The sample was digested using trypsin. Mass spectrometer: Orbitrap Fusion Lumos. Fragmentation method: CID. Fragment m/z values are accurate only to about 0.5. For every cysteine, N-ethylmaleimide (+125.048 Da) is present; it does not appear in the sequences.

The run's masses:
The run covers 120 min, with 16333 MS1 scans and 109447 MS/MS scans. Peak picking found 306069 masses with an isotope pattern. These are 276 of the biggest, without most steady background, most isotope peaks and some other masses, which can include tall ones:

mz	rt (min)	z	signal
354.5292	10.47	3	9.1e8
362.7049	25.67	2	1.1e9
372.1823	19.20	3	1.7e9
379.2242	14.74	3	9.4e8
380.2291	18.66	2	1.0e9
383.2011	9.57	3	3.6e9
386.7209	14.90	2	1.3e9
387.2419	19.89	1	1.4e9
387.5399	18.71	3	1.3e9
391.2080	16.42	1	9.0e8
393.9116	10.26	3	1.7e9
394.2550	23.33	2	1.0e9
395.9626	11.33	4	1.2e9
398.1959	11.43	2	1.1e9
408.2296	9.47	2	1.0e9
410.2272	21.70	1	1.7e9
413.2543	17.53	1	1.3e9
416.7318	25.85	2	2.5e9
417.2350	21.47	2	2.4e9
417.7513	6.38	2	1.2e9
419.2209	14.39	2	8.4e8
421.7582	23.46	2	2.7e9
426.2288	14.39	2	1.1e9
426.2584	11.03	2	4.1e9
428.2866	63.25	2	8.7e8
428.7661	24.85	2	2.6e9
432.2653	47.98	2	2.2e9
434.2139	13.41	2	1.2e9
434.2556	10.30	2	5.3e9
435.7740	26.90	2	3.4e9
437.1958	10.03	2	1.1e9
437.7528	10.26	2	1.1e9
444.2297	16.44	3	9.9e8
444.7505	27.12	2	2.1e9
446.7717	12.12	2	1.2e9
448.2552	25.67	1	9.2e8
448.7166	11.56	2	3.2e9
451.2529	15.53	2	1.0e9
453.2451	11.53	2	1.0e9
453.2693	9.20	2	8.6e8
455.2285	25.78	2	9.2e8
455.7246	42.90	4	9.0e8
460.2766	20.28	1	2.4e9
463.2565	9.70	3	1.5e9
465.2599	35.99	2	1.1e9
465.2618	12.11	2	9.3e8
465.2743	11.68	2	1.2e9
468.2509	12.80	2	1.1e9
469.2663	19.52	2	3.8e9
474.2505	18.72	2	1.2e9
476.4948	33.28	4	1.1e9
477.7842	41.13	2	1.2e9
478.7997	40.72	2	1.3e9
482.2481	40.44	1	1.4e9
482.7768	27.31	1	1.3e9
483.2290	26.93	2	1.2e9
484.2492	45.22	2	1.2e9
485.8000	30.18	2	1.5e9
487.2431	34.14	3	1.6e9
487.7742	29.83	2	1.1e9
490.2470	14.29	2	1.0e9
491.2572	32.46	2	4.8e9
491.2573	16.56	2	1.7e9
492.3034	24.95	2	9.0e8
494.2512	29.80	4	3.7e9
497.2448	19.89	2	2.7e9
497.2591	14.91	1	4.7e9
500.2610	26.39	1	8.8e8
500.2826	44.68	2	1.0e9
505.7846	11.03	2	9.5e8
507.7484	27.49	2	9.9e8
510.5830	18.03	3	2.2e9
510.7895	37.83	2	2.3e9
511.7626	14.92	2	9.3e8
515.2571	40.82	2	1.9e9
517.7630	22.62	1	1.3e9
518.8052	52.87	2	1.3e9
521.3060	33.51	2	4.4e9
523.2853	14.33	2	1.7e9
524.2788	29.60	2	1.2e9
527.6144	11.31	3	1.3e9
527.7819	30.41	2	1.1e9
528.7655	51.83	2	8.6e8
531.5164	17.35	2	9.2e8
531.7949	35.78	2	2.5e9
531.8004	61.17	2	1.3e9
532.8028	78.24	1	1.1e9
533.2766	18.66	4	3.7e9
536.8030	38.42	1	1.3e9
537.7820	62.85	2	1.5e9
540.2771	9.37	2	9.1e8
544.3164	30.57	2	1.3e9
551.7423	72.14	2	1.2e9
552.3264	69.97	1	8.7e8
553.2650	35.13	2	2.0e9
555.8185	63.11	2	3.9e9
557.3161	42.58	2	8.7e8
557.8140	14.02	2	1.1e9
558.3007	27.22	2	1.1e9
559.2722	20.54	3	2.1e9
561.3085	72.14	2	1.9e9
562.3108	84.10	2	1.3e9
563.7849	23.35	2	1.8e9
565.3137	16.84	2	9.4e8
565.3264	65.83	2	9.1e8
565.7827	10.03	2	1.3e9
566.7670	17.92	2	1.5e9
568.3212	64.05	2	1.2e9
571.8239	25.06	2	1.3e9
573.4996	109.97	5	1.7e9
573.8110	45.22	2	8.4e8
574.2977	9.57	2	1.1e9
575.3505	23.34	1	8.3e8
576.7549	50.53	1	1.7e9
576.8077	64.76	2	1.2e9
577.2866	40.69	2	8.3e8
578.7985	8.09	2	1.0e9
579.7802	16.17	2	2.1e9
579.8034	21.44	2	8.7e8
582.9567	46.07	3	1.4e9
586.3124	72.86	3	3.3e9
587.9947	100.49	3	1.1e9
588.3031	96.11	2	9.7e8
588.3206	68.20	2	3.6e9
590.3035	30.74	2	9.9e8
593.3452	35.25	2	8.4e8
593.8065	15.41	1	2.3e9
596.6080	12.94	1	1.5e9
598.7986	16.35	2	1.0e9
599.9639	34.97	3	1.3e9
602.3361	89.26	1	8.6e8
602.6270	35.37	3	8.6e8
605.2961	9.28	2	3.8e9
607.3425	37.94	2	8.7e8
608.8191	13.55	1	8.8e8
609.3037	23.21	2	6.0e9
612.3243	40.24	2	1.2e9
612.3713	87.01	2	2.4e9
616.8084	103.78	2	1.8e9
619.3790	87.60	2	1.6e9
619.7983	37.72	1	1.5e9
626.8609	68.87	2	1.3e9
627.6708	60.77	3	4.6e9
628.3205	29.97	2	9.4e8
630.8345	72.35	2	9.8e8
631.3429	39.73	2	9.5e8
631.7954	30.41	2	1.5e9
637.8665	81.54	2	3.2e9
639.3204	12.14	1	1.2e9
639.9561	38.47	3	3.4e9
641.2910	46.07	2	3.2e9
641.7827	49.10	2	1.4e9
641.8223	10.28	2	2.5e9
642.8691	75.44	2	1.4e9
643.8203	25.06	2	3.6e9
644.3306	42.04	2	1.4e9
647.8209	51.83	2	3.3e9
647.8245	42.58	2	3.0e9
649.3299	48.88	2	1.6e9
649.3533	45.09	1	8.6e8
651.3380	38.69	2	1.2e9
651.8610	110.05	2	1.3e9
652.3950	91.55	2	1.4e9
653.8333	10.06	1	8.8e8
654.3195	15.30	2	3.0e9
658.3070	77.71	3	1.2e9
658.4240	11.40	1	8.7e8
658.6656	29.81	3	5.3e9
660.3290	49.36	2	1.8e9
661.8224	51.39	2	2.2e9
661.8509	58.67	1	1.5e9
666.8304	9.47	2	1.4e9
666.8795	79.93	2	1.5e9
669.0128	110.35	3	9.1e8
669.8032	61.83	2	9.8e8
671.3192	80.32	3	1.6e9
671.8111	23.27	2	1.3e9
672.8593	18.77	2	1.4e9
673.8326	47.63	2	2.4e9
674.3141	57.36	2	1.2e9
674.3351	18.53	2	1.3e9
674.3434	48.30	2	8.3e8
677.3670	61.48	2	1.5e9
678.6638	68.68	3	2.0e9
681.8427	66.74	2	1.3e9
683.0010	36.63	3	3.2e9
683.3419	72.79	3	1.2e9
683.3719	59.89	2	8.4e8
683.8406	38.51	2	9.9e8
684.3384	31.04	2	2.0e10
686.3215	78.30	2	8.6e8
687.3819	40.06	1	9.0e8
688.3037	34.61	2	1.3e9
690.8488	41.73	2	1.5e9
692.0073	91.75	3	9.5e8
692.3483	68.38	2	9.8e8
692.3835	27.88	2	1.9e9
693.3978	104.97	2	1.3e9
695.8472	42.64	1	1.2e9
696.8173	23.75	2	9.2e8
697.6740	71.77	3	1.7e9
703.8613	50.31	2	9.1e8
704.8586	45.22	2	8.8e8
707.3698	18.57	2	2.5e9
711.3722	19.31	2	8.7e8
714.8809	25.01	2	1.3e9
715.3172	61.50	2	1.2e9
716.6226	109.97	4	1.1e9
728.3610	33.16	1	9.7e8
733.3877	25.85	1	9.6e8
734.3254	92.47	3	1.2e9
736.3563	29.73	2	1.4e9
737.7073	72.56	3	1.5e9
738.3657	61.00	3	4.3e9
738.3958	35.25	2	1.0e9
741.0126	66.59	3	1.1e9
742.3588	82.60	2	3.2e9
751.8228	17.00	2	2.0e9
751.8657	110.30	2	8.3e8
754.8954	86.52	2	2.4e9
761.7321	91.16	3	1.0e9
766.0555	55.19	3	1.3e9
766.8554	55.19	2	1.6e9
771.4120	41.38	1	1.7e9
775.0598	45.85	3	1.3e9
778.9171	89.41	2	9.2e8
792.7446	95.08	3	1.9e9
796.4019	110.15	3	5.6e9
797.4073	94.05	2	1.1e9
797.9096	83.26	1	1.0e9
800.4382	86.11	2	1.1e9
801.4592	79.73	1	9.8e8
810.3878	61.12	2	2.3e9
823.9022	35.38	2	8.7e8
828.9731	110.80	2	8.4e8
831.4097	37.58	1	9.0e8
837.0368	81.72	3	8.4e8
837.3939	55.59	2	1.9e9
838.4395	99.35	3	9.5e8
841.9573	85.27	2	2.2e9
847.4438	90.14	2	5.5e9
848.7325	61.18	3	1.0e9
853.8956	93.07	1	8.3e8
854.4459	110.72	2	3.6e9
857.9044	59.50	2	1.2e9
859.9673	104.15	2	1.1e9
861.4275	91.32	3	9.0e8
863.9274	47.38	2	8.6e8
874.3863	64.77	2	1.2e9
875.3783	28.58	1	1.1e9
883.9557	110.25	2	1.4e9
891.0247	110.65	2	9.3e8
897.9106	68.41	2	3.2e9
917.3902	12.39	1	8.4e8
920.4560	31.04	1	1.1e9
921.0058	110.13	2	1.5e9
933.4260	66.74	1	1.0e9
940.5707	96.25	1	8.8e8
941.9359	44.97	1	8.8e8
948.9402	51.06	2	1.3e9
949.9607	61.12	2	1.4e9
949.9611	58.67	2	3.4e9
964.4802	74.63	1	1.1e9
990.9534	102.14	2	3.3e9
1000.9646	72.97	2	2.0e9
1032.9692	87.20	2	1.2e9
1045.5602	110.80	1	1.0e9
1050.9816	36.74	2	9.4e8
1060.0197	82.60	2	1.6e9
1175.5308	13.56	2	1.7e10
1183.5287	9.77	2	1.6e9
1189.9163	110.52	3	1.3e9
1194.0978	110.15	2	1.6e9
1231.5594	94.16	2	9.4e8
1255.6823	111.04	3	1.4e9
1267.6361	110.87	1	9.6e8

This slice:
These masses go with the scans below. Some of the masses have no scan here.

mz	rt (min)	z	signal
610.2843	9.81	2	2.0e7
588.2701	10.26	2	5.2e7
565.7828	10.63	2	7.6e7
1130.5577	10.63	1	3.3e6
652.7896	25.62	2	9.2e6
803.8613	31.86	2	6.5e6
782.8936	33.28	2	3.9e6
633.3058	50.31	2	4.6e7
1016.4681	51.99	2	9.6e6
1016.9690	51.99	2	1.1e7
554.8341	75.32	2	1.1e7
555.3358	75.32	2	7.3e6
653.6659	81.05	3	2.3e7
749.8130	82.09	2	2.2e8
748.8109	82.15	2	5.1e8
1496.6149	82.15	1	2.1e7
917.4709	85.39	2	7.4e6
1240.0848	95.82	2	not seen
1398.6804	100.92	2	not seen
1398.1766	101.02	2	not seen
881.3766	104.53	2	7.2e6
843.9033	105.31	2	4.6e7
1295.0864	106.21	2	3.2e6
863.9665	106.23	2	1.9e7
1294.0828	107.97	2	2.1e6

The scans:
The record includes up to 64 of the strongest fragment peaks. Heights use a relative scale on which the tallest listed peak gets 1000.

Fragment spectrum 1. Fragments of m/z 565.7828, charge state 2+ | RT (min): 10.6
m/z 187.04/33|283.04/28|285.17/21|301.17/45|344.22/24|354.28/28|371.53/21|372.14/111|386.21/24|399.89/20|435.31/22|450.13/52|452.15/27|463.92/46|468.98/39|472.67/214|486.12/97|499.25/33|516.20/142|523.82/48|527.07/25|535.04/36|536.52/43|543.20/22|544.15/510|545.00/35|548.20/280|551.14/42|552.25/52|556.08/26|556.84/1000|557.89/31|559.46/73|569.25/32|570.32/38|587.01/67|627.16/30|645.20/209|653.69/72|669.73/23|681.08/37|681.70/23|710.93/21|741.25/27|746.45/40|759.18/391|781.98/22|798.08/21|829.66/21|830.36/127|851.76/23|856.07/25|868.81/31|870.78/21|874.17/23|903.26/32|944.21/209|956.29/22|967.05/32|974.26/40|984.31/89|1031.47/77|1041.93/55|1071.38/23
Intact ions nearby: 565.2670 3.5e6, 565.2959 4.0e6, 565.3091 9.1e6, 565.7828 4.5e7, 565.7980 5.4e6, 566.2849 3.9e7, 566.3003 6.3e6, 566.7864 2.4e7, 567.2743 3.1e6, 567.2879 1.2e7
Ions assigned: [(556.84, "precursor-H2O++"), (544.15, "y4"), (759.18, "y6"), (472.67, "y8++"), (944.21, "y8"), (645.20, "y5"), (516.20, "y9++"), (830.36, "y7"), (372.14, "b4"), (486.12, "b5"), (984.31, "b9"), (1031.47, "y9"), (587.01, "b6"), (301.17, "b3"), (545.00, "y4 isotope"), (187.04, "b2"), (569.25, "b6-H2O"), (627.16, "y5-H2O"), (283.04, "b3-H2O"), (741.25, "y6-H2O"), (527.07, "y4-NH3")]
Best hit: VSNANTPNWK
Probability correct: 99%

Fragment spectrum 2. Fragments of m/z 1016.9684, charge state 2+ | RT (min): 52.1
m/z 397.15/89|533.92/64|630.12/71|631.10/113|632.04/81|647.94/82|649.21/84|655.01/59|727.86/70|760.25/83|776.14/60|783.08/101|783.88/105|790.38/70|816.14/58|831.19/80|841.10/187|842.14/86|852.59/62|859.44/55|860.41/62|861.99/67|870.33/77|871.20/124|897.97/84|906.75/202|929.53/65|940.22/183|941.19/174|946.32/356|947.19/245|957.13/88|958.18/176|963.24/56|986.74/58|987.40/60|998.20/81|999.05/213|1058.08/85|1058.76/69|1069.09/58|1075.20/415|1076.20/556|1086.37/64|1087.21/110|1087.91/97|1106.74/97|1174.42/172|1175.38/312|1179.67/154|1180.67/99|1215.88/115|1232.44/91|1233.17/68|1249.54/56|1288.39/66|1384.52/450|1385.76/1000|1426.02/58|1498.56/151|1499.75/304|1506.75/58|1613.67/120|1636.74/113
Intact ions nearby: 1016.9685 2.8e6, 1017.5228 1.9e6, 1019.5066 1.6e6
Ions assigned: [(1384.52, "y11"), (1075.20, "y8"), (946.32, "y7"), (1499.75, "y12"), (947.19, "y7 isotope"), (906.75, "y15++"), (940.22, "b9-H2O"), (958.18, "b9"), (1174.42, "y9"), (871.20, "y14++"), (1613.67, "y13"), (631.10, "b6-H2O"), (1636.74, "b14"), (1087.21, "b10"), (783.08, "y6"), (1232.44, "b11-H2O"), (397.15, "y3"), (649.21, "b6"), (897.97, "y15-H2O++"), (533.92, "b5"), (655.01, "y5"), (859.44, "b8")]
Best hit: GYAQNN(+0.98)PIVEYQEESYK
Probability correct: 50%
Alternative assignments: GYAQNNPIVEYQEESYK selected as M+1 (25%); GYAQN(+0.98)NPIVEYQEESYK (10%)
The extra dalton could be deamidation or an isotope peak.

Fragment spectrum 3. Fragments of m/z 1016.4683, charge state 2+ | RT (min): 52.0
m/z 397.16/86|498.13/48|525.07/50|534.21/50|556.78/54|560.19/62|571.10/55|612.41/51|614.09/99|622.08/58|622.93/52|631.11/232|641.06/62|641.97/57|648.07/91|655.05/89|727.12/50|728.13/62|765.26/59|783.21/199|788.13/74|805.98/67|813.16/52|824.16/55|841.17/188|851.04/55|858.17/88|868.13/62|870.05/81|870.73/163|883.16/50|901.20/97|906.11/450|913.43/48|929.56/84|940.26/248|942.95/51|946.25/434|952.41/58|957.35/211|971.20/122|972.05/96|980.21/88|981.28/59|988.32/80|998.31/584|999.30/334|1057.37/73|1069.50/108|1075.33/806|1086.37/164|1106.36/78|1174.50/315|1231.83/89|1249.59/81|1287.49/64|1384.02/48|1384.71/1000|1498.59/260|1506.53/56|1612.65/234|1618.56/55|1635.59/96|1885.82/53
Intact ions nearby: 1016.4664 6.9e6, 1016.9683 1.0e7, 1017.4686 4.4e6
Ions assigned: [(1384.71, "y11"), (1075.33, "y8"), (906.11, "y15++"), (946.25, "y7"), (1174.50, "y9"), (1498.59, "y12"), (940.26, "b9-NH3"), (1612.65, "y13"), (631.11, "b6-NH3"), (957.35, "b9"), (783.21, "y6"), (841.17, "b8-NH3"), (1086.37, "b10"), (870.73, "y14++"), (1069.50, "b10-NH3"), (1635.59, "b14"), (648.07, "b6"), (655.05, "y5"), (858.17, "b8"), (397.16, "y3"), (1249.59, "b11"), (988.32, "y16++"), (1057.37, "y8-H2O"), (1287.49, "y10"), (728.13, "b7-NH3"), (765.26, "y6-H2O"), (1506.53, "b13"), (1618.56, "b14-NH3"), (1885.82, "b16"), (727.12, "b7-H2O"), (534.21, "b5")]
Best hit: GYAQNNPIVEYQEESYK
Probability correct: 99%

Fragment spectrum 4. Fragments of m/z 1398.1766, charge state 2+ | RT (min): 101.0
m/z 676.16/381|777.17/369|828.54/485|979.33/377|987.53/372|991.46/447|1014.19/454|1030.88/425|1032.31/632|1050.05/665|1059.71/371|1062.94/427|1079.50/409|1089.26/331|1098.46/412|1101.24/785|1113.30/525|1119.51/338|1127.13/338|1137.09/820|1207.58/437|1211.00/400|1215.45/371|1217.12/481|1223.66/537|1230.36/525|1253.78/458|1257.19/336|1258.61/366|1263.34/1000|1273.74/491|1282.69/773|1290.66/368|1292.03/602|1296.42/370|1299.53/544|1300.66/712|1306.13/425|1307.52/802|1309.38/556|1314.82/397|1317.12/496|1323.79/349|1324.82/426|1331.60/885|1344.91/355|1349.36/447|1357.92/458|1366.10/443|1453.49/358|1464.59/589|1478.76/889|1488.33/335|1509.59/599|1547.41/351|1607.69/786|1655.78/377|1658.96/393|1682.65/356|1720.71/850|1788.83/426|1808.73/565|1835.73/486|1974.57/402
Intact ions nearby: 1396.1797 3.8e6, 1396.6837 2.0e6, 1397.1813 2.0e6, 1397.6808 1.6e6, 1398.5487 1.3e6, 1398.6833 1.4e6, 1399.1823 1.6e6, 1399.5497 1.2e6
Ions assigned: [(1478.76, "y13"), (1331.60, "y12"), (1720.71, "y15"), (1607.69, "y14"), (1101.24, "y10"), (1464.59, "b13"), (1808.73, "b16"), (1230.36, "y11"), (1835.73, "y16"), (676.16, "y6"), (987.53, "y9"), (777.17, "y7")]
Best hit: LTTENGQTDDLEFTENPLTETVTVK
Probability correct: 99%

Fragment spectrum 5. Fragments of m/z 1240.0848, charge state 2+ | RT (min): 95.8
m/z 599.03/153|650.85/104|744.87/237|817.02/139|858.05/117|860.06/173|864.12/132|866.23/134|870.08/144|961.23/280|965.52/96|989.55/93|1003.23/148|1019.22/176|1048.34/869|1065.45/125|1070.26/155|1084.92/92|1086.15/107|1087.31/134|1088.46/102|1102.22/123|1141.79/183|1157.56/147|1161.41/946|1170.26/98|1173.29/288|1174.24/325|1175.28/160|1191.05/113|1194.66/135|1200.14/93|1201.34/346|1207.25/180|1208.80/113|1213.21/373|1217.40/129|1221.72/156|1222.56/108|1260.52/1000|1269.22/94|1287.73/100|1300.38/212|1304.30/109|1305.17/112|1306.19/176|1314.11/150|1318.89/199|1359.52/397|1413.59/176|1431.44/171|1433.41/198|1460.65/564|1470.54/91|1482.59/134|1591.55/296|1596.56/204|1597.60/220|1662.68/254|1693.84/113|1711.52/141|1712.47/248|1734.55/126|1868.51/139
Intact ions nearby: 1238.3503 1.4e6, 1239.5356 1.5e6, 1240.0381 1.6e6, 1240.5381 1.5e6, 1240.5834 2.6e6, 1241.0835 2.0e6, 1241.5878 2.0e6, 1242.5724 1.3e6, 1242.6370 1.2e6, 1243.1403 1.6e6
Ions assigned: [(1260.52, "y11"), (1161.41, "y10"), (1048.34, "y9"), (1460.65, "y13"), (1359.52, "y12"), (1201.34, "b12-H2O"), (1591.55, "y14"), (961.23, "y8"), (1662.68, "y15"), (1300.38, "b13-H2O"), (1413.59, "b14-H2O"), (1019.22, "b10"), (860.06, "y7"), (1431.44, "b14"), (817.02, "b8"), (1734.55, "b17"), (1102.22, "b11-H2O")]
Best hit: PTLESSSDAMTVVLSTDYANSYK
Probability correct: 99%

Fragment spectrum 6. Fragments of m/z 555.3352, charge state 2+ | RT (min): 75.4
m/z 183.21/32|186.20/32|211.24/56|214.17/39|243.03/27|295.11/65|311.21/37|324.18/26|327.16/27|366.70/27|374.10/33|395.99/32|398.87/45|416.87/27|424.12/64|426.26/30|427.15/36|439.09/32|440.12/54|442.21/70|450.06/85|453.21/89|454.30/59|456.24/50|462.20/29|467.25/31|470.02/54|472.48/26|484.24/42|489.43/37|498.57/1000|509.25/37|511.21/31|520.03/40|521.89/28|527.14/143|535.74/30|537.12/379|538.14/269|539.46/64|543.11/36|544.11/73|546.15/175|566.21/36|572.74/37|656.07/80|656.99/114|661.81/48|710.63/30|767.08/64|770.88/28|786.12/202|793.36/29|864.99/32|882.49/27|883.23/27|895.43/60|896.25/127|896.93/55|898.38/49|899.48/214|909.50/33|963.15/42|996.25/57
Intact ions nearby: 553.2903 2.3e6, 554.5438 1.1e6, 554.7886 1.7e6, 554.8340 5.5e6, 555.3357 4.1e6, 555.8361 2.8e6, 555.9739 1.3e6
Ions assigned: [(498.57, "y9++"), (453.21, "b4"), (450.06, "y8++"), (211.24, "b2"), (898.38, "y8"), (566.21, "b5"), (183.21, "a2"), (324.18, "b3")]
Best hit: LPLELPEVAK selected as M+1
Probability correct: 85%

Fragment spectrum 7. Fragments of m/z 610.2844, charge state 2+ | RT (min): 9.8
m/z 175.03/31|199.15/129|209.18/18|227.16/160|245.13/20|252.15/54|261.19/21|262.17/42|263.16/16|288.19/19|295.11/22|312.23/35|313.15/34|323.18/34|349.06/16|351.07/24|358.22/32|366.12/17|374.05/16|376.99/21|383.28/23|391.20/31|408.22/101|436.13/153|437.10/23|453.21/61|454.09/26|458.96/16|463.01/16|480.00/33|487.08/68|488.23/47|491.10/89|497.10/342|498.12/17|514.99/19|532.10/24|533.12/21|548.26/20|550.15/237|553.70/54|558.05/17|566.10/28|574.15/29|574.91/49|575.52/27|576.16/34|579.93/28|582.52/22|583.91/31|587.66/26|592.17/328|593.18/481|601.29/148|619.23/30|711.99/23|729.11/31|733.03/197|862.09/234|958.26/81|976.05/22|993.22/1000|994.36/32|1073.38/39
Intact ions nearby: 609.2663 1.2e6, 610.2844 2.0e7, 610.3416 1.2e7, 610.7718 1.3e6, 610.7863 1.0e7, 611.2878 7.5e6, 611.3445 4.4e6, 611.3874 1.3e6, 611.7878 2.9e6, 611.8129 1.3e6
Ions assigned: [(993.22, "y8"), (497.10, "y8++"), (862.09, "y7"), (733.03, "y6"), (227.16, "b2"), (199.15, "a2"), (491.10, "y4"), (958.26, "b8"), (487.08, "b4"), (553.70, "y9++"), (262.17, "y2"), (1073.38, "b9"), (994.36, "y8 isotope"), (729.11, "b6"), (619.23, "y5"), (376.99, "y3")]
Best hit: IIMENQNDDK
Probability correct: 99%

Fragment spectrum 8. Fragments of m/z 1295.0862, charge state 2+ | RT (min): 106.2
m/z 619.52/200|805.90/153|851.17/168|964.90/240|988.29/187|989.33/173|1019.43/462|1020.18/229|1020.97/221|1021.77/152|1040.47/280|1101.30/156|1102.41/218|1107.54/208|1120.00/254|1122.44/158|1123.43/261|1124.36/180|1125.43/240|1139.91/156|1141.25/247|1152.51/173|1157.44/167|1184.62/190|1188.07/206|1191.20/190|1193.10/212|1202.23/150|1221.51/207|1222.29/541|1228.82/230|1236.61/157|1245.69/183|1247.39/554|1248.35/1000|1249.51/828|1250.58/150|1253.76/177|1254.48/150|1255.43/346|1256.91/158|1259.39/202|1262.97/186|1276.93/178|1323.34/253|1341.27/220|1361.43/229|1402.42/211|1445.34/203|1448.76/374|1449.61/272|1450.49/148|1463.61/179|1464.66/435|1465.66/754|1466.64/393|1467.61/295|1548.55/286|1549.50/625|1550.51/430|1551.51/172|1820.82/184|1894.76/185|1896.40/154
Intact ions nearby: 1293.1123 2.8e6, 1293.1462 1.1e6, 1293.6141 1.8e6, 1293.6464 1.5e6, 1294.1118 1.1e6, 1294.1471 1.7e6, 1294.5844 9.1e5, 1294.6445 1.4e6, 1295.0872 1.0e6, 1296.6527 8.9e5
Ions assigned: [(1247.39, "y10"), (1019.43, "y9"), (1548.55, "y13"), (1193.10, "y21++"), (851.17, "y7 or b8-H2O"), (1122.44, "b11-H2O")]
Best hit: MAEYEASSGITSICPATMTLEEK selected as M+2
Probability correct: 85%

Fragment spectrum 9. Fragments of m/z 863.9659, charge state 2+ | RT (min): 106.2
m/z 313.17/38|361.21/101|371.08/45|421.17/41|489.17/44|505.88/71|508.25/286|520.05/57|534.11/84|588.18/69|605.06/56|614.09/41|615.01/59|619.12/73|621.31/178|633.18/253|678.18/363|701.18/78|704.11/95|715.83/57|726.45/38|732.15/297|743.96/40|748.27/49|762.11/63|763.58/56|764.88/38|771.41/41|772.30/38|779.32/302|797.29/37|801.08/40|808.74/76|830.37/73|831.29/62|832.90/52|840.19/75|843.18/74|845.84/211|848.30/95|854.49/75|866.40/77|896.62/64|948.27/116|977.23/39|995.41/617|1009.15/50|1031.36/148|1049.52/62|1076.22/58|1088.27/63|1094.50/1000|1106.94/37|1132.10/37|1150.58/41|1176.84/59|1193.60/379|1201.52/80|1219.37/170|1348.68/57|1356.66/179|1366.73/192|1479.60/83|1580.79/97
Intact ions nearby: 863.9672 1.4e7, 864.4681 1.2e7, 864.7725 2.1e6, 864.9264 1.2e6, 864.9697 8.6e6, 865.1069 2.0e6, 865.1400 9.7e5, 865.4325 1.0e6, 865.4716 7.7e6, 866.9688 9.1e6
Ions assigned: [(1094.50, "y10"), (995.41, "y9"), (1193.60, "y11"), (678.18, "y6"), (779.32, "y7"), (732.15, "b7"), (508.25, "y4"), (633.18, "b6"), (1366.73, "b13"), (1356.66, "y12"), (621.31, "y5"), (1219.37, "b12"), (1031.36, "b10-H2O"), (948.27, "b9"), (361.21, "y3"), (1580.79, "b15"), (848.30, "y8-H2O"), (534.11, "b5"), (1479.60, "b14"), (1201.52, "b12-H2O"), (866.40, "y8"), (1049.52, "b10"), (1348.68, "b13-H2O"), (371.08, "b4")]
Best hit: IGAEYVVESTGLFLTK
Probability correct: 99%

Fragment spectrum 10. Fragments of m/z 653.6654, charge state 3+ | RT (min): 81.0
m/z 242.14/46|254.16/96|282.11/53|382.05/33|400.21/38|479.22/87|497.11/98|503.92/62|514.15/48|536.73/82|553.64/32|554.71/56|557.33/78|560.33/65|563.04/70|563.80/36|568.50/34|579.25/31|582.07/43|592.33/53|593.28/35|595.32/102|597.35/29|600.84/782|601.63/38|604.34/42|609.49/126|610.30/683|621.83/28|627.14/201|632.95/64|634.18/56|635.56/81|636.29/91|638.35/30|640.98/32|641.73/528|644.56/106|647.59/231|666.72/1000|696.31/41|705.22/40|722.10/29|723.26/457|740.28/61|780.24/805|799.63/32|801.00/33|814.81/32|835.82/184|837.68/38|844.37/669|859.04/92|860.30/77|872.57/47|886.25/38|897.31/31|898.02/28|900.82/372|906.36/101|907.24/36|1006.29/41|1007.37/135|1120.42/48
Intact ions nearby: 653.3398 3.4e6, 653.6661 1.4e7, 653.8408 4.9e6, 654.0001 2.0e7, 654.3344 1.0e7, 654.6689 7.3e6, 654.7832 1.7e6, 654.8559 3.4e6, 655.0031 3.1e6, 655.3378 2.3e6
Ions assigned: [(666.72, "y11++"), (780.24, "y13++"), (600.84, "y15+++"), (610.30, "y10++"), (844.37, "y14++"), (723.26, "y12++"), (900.82, "y15++"), (647.59, "precursor-H2O+++"), (627.14, "b6 or y5-NH3"), (835.82, "y14-NH3++ or y14-H2O++"), (497.11, "y4"), (254.16, "b3-H2O"), (479.22, "y8++ or y4-H2O"), (536.73, "y9++"), (740.28, "b7"), (514.15, "b5"), (400.21, "b4"), (382.05, "b4-H2O")]
Best hit: GTLQNLIFDNQAFANHR
Probability correct: 99%

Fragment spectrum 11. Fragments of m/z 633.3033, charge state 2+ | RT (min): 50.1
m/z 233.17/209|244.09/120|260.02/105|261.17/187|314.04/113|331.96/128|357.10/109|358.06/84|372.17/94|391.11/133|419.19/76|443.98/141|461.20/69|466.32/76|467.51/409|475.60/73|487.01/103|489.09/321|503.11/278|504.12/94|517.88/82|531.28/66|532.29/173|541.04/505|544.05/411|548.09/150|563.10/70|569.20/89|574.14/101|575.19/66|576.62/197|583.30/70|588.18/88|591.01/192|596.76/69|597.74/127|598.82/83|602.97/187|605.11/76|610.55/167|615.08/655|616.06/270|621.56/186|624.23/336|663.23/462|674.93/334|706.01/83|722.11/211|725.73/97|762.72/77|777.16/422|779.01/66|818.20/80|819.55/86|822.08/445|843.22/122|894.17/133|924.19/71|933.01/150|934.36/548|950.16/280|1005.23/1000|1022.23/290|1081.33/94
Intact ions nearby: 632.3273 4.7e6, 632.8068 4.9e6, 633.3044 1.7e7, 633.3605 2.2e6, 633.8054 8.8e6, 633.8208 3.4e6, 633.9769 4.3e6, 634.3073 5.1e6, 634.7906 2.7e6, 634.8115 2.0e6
Ions assigned: [(541.04, "y9++"), (822.08, "y7"), (544.05, "y5"), (624.23, "precursor-H2O++"), (674.93, "y6"), (1022.23, "b9"), (950.16, "y8"), (722.11, "b6"), (591.01, "b5"), (443.98, "b4"), (894.17, "b8"), (597.74, "y10++"), (487.01, "y4"), (1081.33, "y9"), (475.60, "y8++"), (563.10, "a5"), (779.01, "b7")]
Best hit: ALMQFMGDQPK
Probability correct: 99%

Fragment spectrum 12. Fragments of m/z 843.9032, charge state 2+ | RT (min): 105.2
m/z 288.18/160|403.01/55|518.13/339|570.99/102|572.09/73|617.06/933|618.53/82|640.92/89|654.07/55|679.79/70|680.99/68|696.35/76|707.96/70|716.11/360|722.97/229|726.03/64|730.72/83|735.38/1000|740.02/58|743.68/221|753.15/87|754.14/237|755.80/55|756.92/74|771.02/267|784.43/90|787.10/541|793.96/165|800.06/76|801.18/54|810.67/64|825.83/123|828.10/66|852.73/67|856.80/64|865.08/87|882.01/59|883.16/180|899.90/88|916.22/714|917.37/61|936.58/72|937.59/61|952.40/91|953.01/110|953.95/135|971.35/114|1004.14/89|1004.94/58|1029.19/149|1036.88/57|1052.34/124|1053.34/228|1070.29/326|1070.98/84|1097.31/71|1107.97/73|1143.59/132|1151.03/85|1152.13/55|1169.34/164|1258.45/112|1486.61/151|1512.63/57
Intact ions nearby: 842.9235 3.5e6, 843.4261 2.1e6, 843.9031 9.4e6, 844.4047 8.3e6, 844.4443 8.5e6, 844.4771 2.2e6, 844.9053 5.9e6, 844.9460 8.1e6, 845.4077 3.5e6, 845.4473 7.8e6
Ions assigned: [(617.06, "y5"), (916.22, "y8"), (787.10, "y7"), (716.11, "y6"), (518.13, "y4"), (1070.29, "b9"), (771.02, "b6"), (754.14, "b6-NH3"), (1053.34, "b9-NH3"), (743.68, "y12++"), (883.16, "b7-NH3"), (1169.34, "b10"), (288.18, "y2"), (1486.61, "y12"), (1029.19, "y9"), (1143.59, "y10"), (1052.34, "b9-H2O"), (971.35, "b8"), (1258.45, "y11"), (640.92, "b5-NH3"), (753.15, "b6-H2O"), (917.37, "y8 isotope"), (882.01, "b7-H2O"), (1512.63, "b13"), (403.01, "y3")]
Best hit: VTCDNLEAVVDDLR
Probability correct: 99%

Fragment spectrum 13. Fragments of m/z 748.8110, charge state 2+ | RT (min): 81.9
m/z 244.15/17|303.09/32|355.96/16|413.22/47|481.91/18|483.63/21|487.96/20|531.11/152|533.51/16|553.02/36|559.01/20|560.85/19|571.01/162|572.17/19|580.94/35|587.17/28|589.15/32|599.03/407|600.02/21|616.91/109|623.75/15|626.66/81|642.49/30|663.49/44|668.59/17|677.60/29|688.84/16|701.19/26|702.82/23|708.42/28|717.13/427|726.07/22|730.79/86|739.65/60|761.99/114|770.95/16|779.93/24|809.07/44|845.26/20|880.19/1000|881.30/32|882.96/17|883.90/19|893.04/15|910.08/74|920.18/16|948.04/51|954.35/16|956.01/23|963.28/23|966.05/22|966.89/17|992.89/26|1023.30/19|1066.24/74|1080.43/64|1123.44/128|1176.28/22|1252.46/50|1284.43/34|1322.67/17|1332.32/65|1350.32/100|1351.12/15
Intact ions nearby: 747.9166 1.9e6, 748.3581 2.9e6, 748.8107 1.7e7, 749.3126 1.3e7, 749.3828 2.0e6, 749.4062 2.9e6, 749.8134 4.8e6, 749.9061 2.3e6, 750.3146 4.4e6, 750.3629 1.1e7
Ions assigned: [(880.19, "y6"), (717.13, "y5"), (599.03, "b5-H2O"), (531.11, "y4"), (1123.44, "y8"), (761.99, "b6-H2O"), (616.91, "b5"), (1350.32, "b10"), (626.66, "y9++"), (1066.24, "y7"), (1332.32, "b10-H2O"), (739.65, "precursor-H2O++"), (1252.46, "y9"), (881.30, "y6 isotope"), (303.09, "y3"), (589.15, "a5"), (966.05, "b7"), (1176.28, "b8-H2O"), (966.89, "b7 isotope"), (355.96, "b3-H2O"), (1351.12, "b10 isotope")]
Best hit: EDEGWYWCGVK
Probability correct: 99%

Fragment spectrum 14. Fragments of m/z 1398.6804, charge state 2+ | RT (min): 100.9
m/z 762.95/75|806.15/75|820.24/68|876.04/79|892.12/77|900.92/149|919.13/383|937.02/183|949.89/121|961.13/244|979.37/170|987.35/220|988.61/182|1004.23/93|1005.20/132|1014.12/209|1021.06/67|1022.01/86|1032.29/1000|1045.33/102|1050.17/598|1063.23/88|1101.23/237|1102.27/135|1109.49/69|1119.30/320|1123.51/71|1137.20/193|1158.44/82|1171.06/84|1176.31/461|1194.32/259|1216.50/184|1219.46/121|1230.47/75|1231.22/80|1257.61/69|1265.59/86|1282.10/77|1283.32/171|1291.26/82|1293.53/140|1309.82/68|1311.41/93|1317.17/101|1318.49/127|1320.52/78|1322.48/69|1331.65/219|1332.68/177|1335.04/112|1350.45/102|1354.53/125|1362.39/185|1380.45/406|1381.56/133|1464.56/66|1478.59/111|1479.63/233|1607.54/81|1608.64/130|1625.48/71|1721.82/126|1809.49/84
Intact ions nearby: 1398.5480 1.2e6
Ions assigned: [(1176.31, "y21++"), (1119.30, "y20++"), (1101.23, "y10"), (987.35, "y9"), (1331.65, "y12"), (1332.68, "y12 isotope"), (1102.27, "y10 isotope"), (1478.59, "y13"), (1291.26, "y23++"), (1607.54, "y14"), (1282.10, "y23-H2O++"), (1230.47, "y11"), (1464.56, "b13")]
Best hit: LTTENGQTDDLEFTENPLTETVTVK selected as M+1
Probability correct: 55%
Alternative assignments: LTTENGQTDDLEFTEN(+0.98)PLTETVTVK (15%)
The extra dalton could be deamidation or an isotope peak.

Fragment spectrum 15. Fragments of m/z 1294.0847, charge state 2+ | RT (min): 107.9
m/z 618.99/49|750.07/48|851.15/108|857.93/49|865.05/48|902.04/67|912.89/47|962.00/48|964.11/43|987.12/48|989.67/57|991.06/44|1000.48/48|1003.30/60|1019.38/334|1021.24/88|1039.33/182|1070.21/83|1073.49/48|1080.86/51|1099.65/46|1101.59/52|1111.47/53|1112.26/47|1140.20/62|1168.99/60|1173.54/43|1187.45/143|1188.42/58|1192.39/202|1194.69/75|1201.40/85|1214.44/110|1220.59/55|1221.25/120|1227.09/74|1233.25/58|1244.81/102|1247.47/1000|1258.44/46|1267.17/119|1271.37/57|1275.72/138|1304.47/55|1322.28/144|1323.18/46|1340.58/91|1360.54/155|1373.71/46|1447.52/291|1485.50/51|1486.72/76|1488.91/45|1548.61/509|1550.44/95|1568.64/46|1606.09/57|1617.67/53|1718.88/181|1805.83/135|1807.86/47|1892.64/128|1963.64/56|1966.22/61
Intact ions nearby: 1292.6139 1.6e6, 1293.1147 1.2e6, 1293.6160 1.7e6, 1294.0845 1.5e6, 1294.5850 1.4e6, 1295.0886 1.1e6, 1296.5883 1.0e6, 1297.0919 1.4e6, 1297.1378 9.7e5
Ions assigned: [(1247.47, "y10"), (1548.61, "y13"), (1019.38, "y9"), (1447.52, "y12"), (1039.33, "b10"), (1718.88, "y15"), (1360.54, "y11"), (1805.83, "y16"), (1892.64, "y17"), (851.15, "b8-H2O or y7"), (1550.44, "b14-H2O"), (1340.58, "b13"), (1021.24, "b10-H2O"), (1140.20, "b11"), (1568.64, "b14")]
Best hit: MAEYEASSGITSICPATMTLEEK
Probability correct: 99%

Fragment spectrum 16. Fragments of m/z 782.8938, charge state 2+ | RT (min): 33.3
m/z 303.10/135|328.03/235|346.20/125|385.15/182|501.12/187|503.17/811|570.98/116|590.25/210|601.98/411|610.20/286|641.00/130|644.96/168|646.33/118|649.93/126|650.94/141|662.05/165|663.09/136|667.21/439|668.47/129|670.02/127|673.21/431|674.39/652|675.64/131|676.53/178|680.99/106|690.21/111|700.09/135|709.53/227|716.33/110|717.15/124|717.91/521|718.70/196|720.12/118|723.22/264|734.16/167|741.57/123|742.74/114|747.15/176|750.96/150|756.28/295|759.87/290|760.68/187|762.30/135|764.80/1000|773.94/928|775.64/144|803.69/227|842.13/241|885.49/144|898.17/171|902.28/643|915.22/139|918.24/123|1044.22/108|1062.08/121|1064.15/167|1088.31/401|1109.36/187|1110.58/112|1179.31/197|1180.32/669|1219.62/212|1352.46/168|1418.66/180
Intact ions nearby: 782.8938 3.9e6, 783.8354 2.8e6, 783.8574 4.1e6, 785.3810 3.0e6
Ions assigned: [(773.94, "precursor-H2O++"), (503.17, "y4"), (902.28, "y8"), (717.91, "y12++"), (673.21, "y6"), (601.98, "y5"), (1088.31, "y9"), (756.28, "y7-H2O"), (610.20, "y10++"), (328.03, "b3-H2O or y6-H2O++"), (1219.62, "y10"), (644.96, "b5-H2O"), (303.10, "y2"), (1062.08, "b9"), (1044.22, "b9-H2O")]
Best hit: ESEMWQTAVTVRK
Probability correct: 99%

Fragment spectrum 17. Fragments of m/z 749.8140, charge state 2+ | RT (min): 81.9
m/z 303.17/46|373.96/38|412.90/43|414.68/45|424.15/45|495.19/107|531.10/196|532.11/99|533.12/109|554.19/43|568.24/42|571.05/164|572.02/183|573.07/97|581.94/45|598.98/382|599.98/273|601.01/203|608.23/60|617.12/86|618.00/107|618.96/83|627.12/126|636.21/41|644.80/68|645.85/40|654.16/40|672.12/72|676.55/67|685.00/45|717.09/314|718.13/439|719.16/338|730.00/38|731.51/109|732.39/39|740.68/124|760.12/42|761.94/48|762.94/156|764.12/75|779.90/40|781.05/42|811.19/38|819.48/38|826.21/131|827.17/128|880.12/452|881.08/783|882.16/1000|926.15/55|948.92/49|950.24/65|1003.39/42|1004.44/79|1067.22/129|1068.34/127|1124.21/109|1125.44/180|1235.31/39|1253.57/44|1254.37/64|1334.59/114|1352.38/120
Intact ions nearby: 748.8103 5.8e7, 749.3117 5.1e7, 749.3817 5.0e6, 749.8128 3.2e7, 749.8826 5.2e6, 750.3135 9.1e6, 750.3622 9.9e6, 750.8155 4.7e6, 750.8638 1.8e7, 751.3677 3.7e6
Ions assigned: [(880.12, "y6"), (598.98, "b5-H2O"), (717.09, "y5"), (531.10, "y4"), (627.12, "y9++"), (617.12, "b5"), (761.94, "b6-H2O"), (303.17, "y3"), (412.90, "b4-H2O"), (1235.31, "y9-NH3"), (373.96, "b3")]
Best hit: EDEGWYWCGVK selected as M+2
Probability correct: 99%

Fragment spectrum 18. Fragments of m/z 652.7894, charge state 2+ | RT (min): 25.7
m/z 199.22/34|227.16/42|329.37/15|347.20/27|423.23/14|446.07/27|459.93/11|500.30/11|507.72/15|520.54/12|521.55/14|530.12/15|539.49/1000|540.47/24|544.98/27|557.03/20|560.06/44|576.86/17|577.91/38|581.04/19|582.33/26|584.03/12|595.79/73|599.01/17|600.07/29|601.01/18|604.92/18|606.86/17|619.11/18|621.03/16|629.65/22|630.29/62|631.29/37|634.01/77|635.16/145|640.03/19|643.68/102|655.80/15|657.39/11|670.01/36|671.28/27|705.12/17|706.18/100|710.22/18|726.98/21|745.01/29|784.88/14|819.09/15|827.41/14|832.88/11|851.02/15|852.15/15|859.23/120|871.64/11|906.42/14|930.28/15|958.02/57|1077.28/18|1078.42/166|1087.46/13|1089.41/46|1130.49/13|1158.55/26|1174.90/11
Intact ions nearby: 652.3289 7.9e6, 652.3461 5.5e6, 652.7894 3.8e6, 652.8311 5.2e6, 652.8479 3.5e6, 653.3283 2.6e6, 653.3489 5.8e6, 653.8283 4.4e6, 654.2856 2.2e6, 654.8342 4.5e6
Ions assigned: [(859.23, "y8 or b8"), (643.68, "precursor-H2O++"), (595.79, "y11++"), (1089.41, "y10"), (560.06, "y6"), (745.01, "b6"), (347.20, "b3"), (726.98, "b6-H2O")]
Best hit: NTMVCAGGDGVR
Probability correct: 99%

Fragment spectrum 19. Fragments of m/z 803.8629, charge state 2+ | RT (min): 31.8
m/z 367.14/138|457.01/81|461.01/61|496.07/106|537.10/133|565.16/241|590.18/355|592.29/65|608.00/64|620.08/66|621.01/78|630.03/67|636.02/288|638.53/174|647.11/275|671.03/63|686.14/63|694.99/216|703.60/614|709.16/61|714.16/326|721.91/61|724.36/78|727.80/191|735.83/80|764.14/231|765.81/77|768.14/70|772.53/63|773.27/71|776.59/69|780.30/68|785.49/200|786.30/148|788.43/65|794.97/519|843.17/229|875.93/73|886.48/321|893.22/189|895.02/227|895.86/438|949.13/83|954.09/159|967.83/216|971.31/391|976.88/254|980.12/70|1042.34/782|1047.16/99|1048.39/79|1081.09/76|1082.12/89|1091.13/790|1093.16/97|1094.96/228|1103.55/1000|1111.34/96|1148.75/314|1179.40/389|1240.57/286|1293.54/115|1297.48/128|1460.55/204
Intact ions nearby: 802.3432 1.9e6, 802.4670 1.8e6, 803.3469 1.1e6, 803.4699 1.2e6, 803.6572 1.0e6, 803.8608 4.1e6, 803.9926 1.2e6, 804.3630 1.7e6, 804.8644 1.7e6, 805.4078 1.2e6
Ions assigned: [(1042.34, "y9"), (703.60, "y12++"), (794.97, "precursor-H2O++"), (971.31, "y8"), (1179.40, "y10"), (590.18, "y10++"), (714.16, "y6"), (1240.57, "b11"), (647.11, "y11++"), (565.16, "b5"), (764.14, "b7"), (843.17, "y7"), (1460.55, "b13"), (893.22, "b8"), (367.14, "y3"), (537.10, "a5"), (1297.48, "b12"), (1293.54, "y11"), (496.07, "y4"), (1111.34, "b10")]
Best hit: AELNHAQESMEGYK
Probability correct: 99%

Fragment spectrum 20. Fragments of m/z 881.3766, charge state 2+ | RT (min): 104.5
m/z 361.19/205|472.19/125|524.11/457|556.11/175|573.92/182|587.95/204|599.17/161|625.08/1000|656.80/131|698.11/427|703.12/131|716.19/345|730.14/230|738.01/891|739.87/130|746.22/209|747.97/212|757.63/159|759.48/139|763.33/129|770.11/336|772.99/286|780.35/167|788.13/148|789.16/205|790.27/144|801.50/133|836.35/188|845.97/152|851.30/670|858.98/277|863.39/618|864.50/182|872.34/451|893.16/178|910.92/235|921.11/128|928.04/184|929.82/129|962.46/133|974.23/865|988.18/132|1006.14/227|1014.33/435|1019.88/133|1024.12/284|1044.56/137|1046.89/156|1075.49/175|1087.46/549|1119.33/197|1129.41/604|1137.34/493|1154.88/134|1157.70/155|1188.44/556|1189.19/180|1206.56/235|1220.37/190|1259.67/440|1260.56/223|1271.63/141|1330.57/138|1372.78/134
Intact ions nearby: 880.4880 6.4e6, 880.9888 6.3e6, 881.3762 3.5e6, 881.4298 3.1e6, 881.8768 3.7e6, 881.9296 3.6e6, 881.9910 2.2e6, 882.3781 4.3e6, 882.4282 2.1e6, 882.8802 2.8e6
Ions assigned: [(625.08, "y5"), (738.01, "y6"), (851.30, "y7"), (1129.41, "y9"), (1137.34, "b9"), (524.11, "y4"), (872.34, "precursor-H2O++"), (1014.33, "y8"), (1024.12, "b8"), (910.92, "b7"), (730.14, "b6-H2O"), (1006.14, "b8-H2O"), (747.97, "b6"), (361.19, "y3"), (1119.33, "b9-H2O"), (1220.37, "b10-H2O"), (893.16, "b7-H2O")]
Best hit: TDGCMDYLLTYADR
Probability correct: 99%

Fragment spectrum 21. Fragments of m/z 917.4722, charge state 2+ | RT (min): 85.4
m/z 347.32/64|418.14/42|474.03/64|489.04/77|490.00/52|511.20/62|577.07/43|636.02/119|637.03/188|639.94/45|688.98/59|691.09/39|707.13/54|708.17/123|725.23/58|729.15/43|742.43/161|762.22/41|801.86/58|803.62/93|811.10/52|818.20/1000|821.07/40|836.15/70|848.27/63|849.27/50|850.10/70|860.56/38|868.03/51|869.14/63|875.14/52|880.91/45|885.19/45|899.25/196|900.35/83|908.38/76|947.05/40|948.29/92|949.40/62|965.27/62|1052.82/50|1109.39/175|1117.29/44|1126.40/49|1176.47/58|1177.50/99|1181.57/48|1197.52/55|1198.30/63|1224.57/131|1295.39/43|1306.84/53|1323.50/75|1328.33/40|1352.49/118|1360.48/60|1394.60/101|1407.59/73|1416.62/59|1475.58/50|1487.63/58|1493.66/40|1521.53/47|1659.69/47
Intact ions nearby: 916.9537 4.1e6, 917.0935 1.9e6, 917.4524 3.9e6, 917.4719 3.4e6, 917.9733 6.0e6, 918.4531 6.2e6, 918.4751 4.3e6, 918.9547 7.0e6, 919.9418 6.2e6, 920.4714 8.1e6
Ions assigned: [(818.20, "y7-H2O"), (637.03, "y5"), (1109.39, "y10"), (1224.57, "y11"), (708.17, "y6 or b7-NH3"), (1394.60, "y13"), (803.62, "y15++"), (948.29, "y8-NH3"), (908.38, "precursor-H2O++"), (1323.50, "y12"), (836.15, "y7"), (474.03, "y4"), (869.14, "b9"), (965.27, "y8"), (949.40, "y8-NH3 isotope"), (511.20, "b5"), (1360.48, "b13"), (725.23, "b7"), (1197.52, "b12"), (707.13, "b7-H2O"), (1126.40, "b11"), (1659.69, "b16"), (1493.66, "y14"), (691.09, "y6-NH3")]
Best hit: NILVAVDGSEQAYDALR
Probability correct: 99%

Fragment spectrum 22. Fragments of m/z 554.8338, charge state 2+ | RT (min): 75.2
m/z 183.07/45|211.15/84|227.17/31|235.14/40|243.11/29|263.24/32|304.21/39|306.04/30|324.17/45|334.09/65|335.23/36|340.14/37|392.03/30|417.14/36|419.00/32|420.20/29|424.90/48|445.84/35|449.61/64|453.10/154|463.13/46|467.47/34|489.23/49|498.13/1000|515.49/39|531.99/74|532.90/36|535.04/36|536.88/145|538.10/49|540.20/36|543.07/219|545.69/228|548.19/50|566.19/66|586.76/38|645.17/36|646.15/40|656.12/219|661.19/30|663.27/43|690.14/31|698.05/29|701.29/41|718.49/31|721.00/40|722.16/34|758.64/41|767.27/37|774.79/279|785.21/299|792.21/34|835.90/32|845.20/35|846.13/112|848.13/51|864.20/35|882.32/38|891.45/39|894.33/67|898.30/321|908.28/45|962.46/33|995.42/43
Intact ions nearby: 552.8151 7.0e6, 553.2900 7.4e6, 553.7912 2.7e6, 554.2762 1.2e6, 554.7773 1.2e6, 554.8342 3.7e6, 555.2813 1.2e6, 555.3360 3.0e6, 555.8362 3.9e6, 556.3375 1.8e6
Ions assigned: [(498.13, "y9++"), (898.30, "y8"), (785.21, "y7"), (545.69, "precursor-H2O++"), (543.07, "y5"), (656.12, "y6"), (453.10, "b4"), (211.15, "b2"), (566.19, "b5"), (548.19, "b5-H2O"), (324.17, "b3"), (183.07, "a2"), (995.42, "y9"), (663.27, "b6"), (891.45, "b8"), (767.27, "y7-H2O"), (645.17, "b6-H2O"), (792.21, "b7"), (962.46, "b9"), (306.04, "b3-H2O")]
Best hit: LPLELPEVAK
Probability correct: 99%

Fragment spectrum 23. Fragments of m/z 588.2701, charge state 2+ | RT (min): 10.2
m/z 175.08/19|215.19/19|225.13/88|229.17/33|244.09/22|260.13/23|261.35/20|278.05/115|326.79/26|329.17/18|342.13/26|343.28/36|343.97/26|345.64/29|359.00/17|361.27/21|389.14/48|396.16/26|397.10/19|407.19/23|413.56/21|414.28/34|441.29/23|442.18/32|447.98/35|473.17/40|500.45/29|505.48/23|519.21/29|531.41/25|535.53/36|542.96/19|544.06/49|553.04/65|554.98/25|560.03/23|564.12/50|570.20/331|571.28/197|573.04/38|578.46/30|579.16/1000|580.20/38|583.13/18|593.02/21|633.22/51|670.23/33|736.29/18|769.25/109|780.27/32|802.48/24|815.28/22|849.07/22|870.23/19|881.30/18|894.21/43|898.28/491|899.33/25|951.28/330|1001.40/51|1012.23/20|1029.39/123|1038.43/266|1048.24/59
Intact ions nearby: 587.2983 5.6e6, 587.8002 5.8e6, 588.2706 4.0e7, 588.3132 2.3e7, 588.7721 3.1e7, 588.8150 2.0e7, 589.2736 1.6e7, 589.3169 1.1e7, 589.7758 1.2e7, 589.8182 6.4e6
Ions assigned: [(579.16, "precursor-H2O++"), (951.28, "y8"), (1038.43, "y9"), (225.13, "b2"), (1001.40, "b9"), (633.22, "y5"), (894.21, "y7"), (780.27, "y6"), (519.21, "y4"), (396.16, "b4"), (815.28, "b8"), (361.27, "y2"), (175.08, "y1")]
Best hit: HSGNFNASWR
Probability correct: 99%

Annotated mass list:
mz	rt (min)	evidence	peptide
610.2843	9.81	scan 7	IIMENQNDDK
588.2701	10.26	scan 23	HSGNFNASWR
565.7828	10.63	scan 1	VSNANTPNWK
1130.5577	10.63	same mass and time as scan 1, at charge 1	VSNANTPNWK
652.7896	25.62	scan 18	NTMVCAGGDGVR
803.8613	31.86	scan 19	AELNHAQESMEGYK
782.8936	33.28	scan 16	ESEMWQTAVTVRK
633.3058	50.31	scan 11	ALMQFMGDQPK
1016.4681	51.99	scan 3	GYAQNNPIVEYQEESYK
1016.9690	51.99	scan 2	GYAQNN(+0.98)PIVEYQEESYK (uncertain)
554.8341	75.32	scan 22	LPLELPEVAK
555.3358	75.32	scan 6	LPLELPEVAK selected as M+1
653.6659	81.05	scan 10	GTLQNLIFDNQAFANHR
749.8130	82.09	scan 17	EDEGWYWCGVK selected as M+2
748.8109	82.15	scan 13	EDEGWYWCGVK
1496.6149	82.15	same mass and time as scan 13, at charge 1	EDEGWYWCGVK
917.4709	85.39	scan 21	NILVAVDGSEQAYDALR
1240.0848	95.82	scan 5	PTLESSSDAMTVVLSTDYANSYK
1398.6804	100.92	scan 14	LTTENGQTDDLEFTENPLTETVTVK selected as M+1 (uncertain)
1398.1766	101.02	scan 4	LTTENGQTDDLEFTENPLTETVTVK
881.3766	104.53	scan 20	TDGCMDYLLTYADR
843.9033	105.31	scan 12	VTCDNLEAVVDDLR
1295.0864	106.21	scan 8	MAEYEASSGITSICPATMTLEEK selected as M+2
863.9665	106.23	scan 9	IGAEYVVESTGLFLTK
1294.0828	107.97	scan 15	MAEYEASSGITSICPATMTLEEK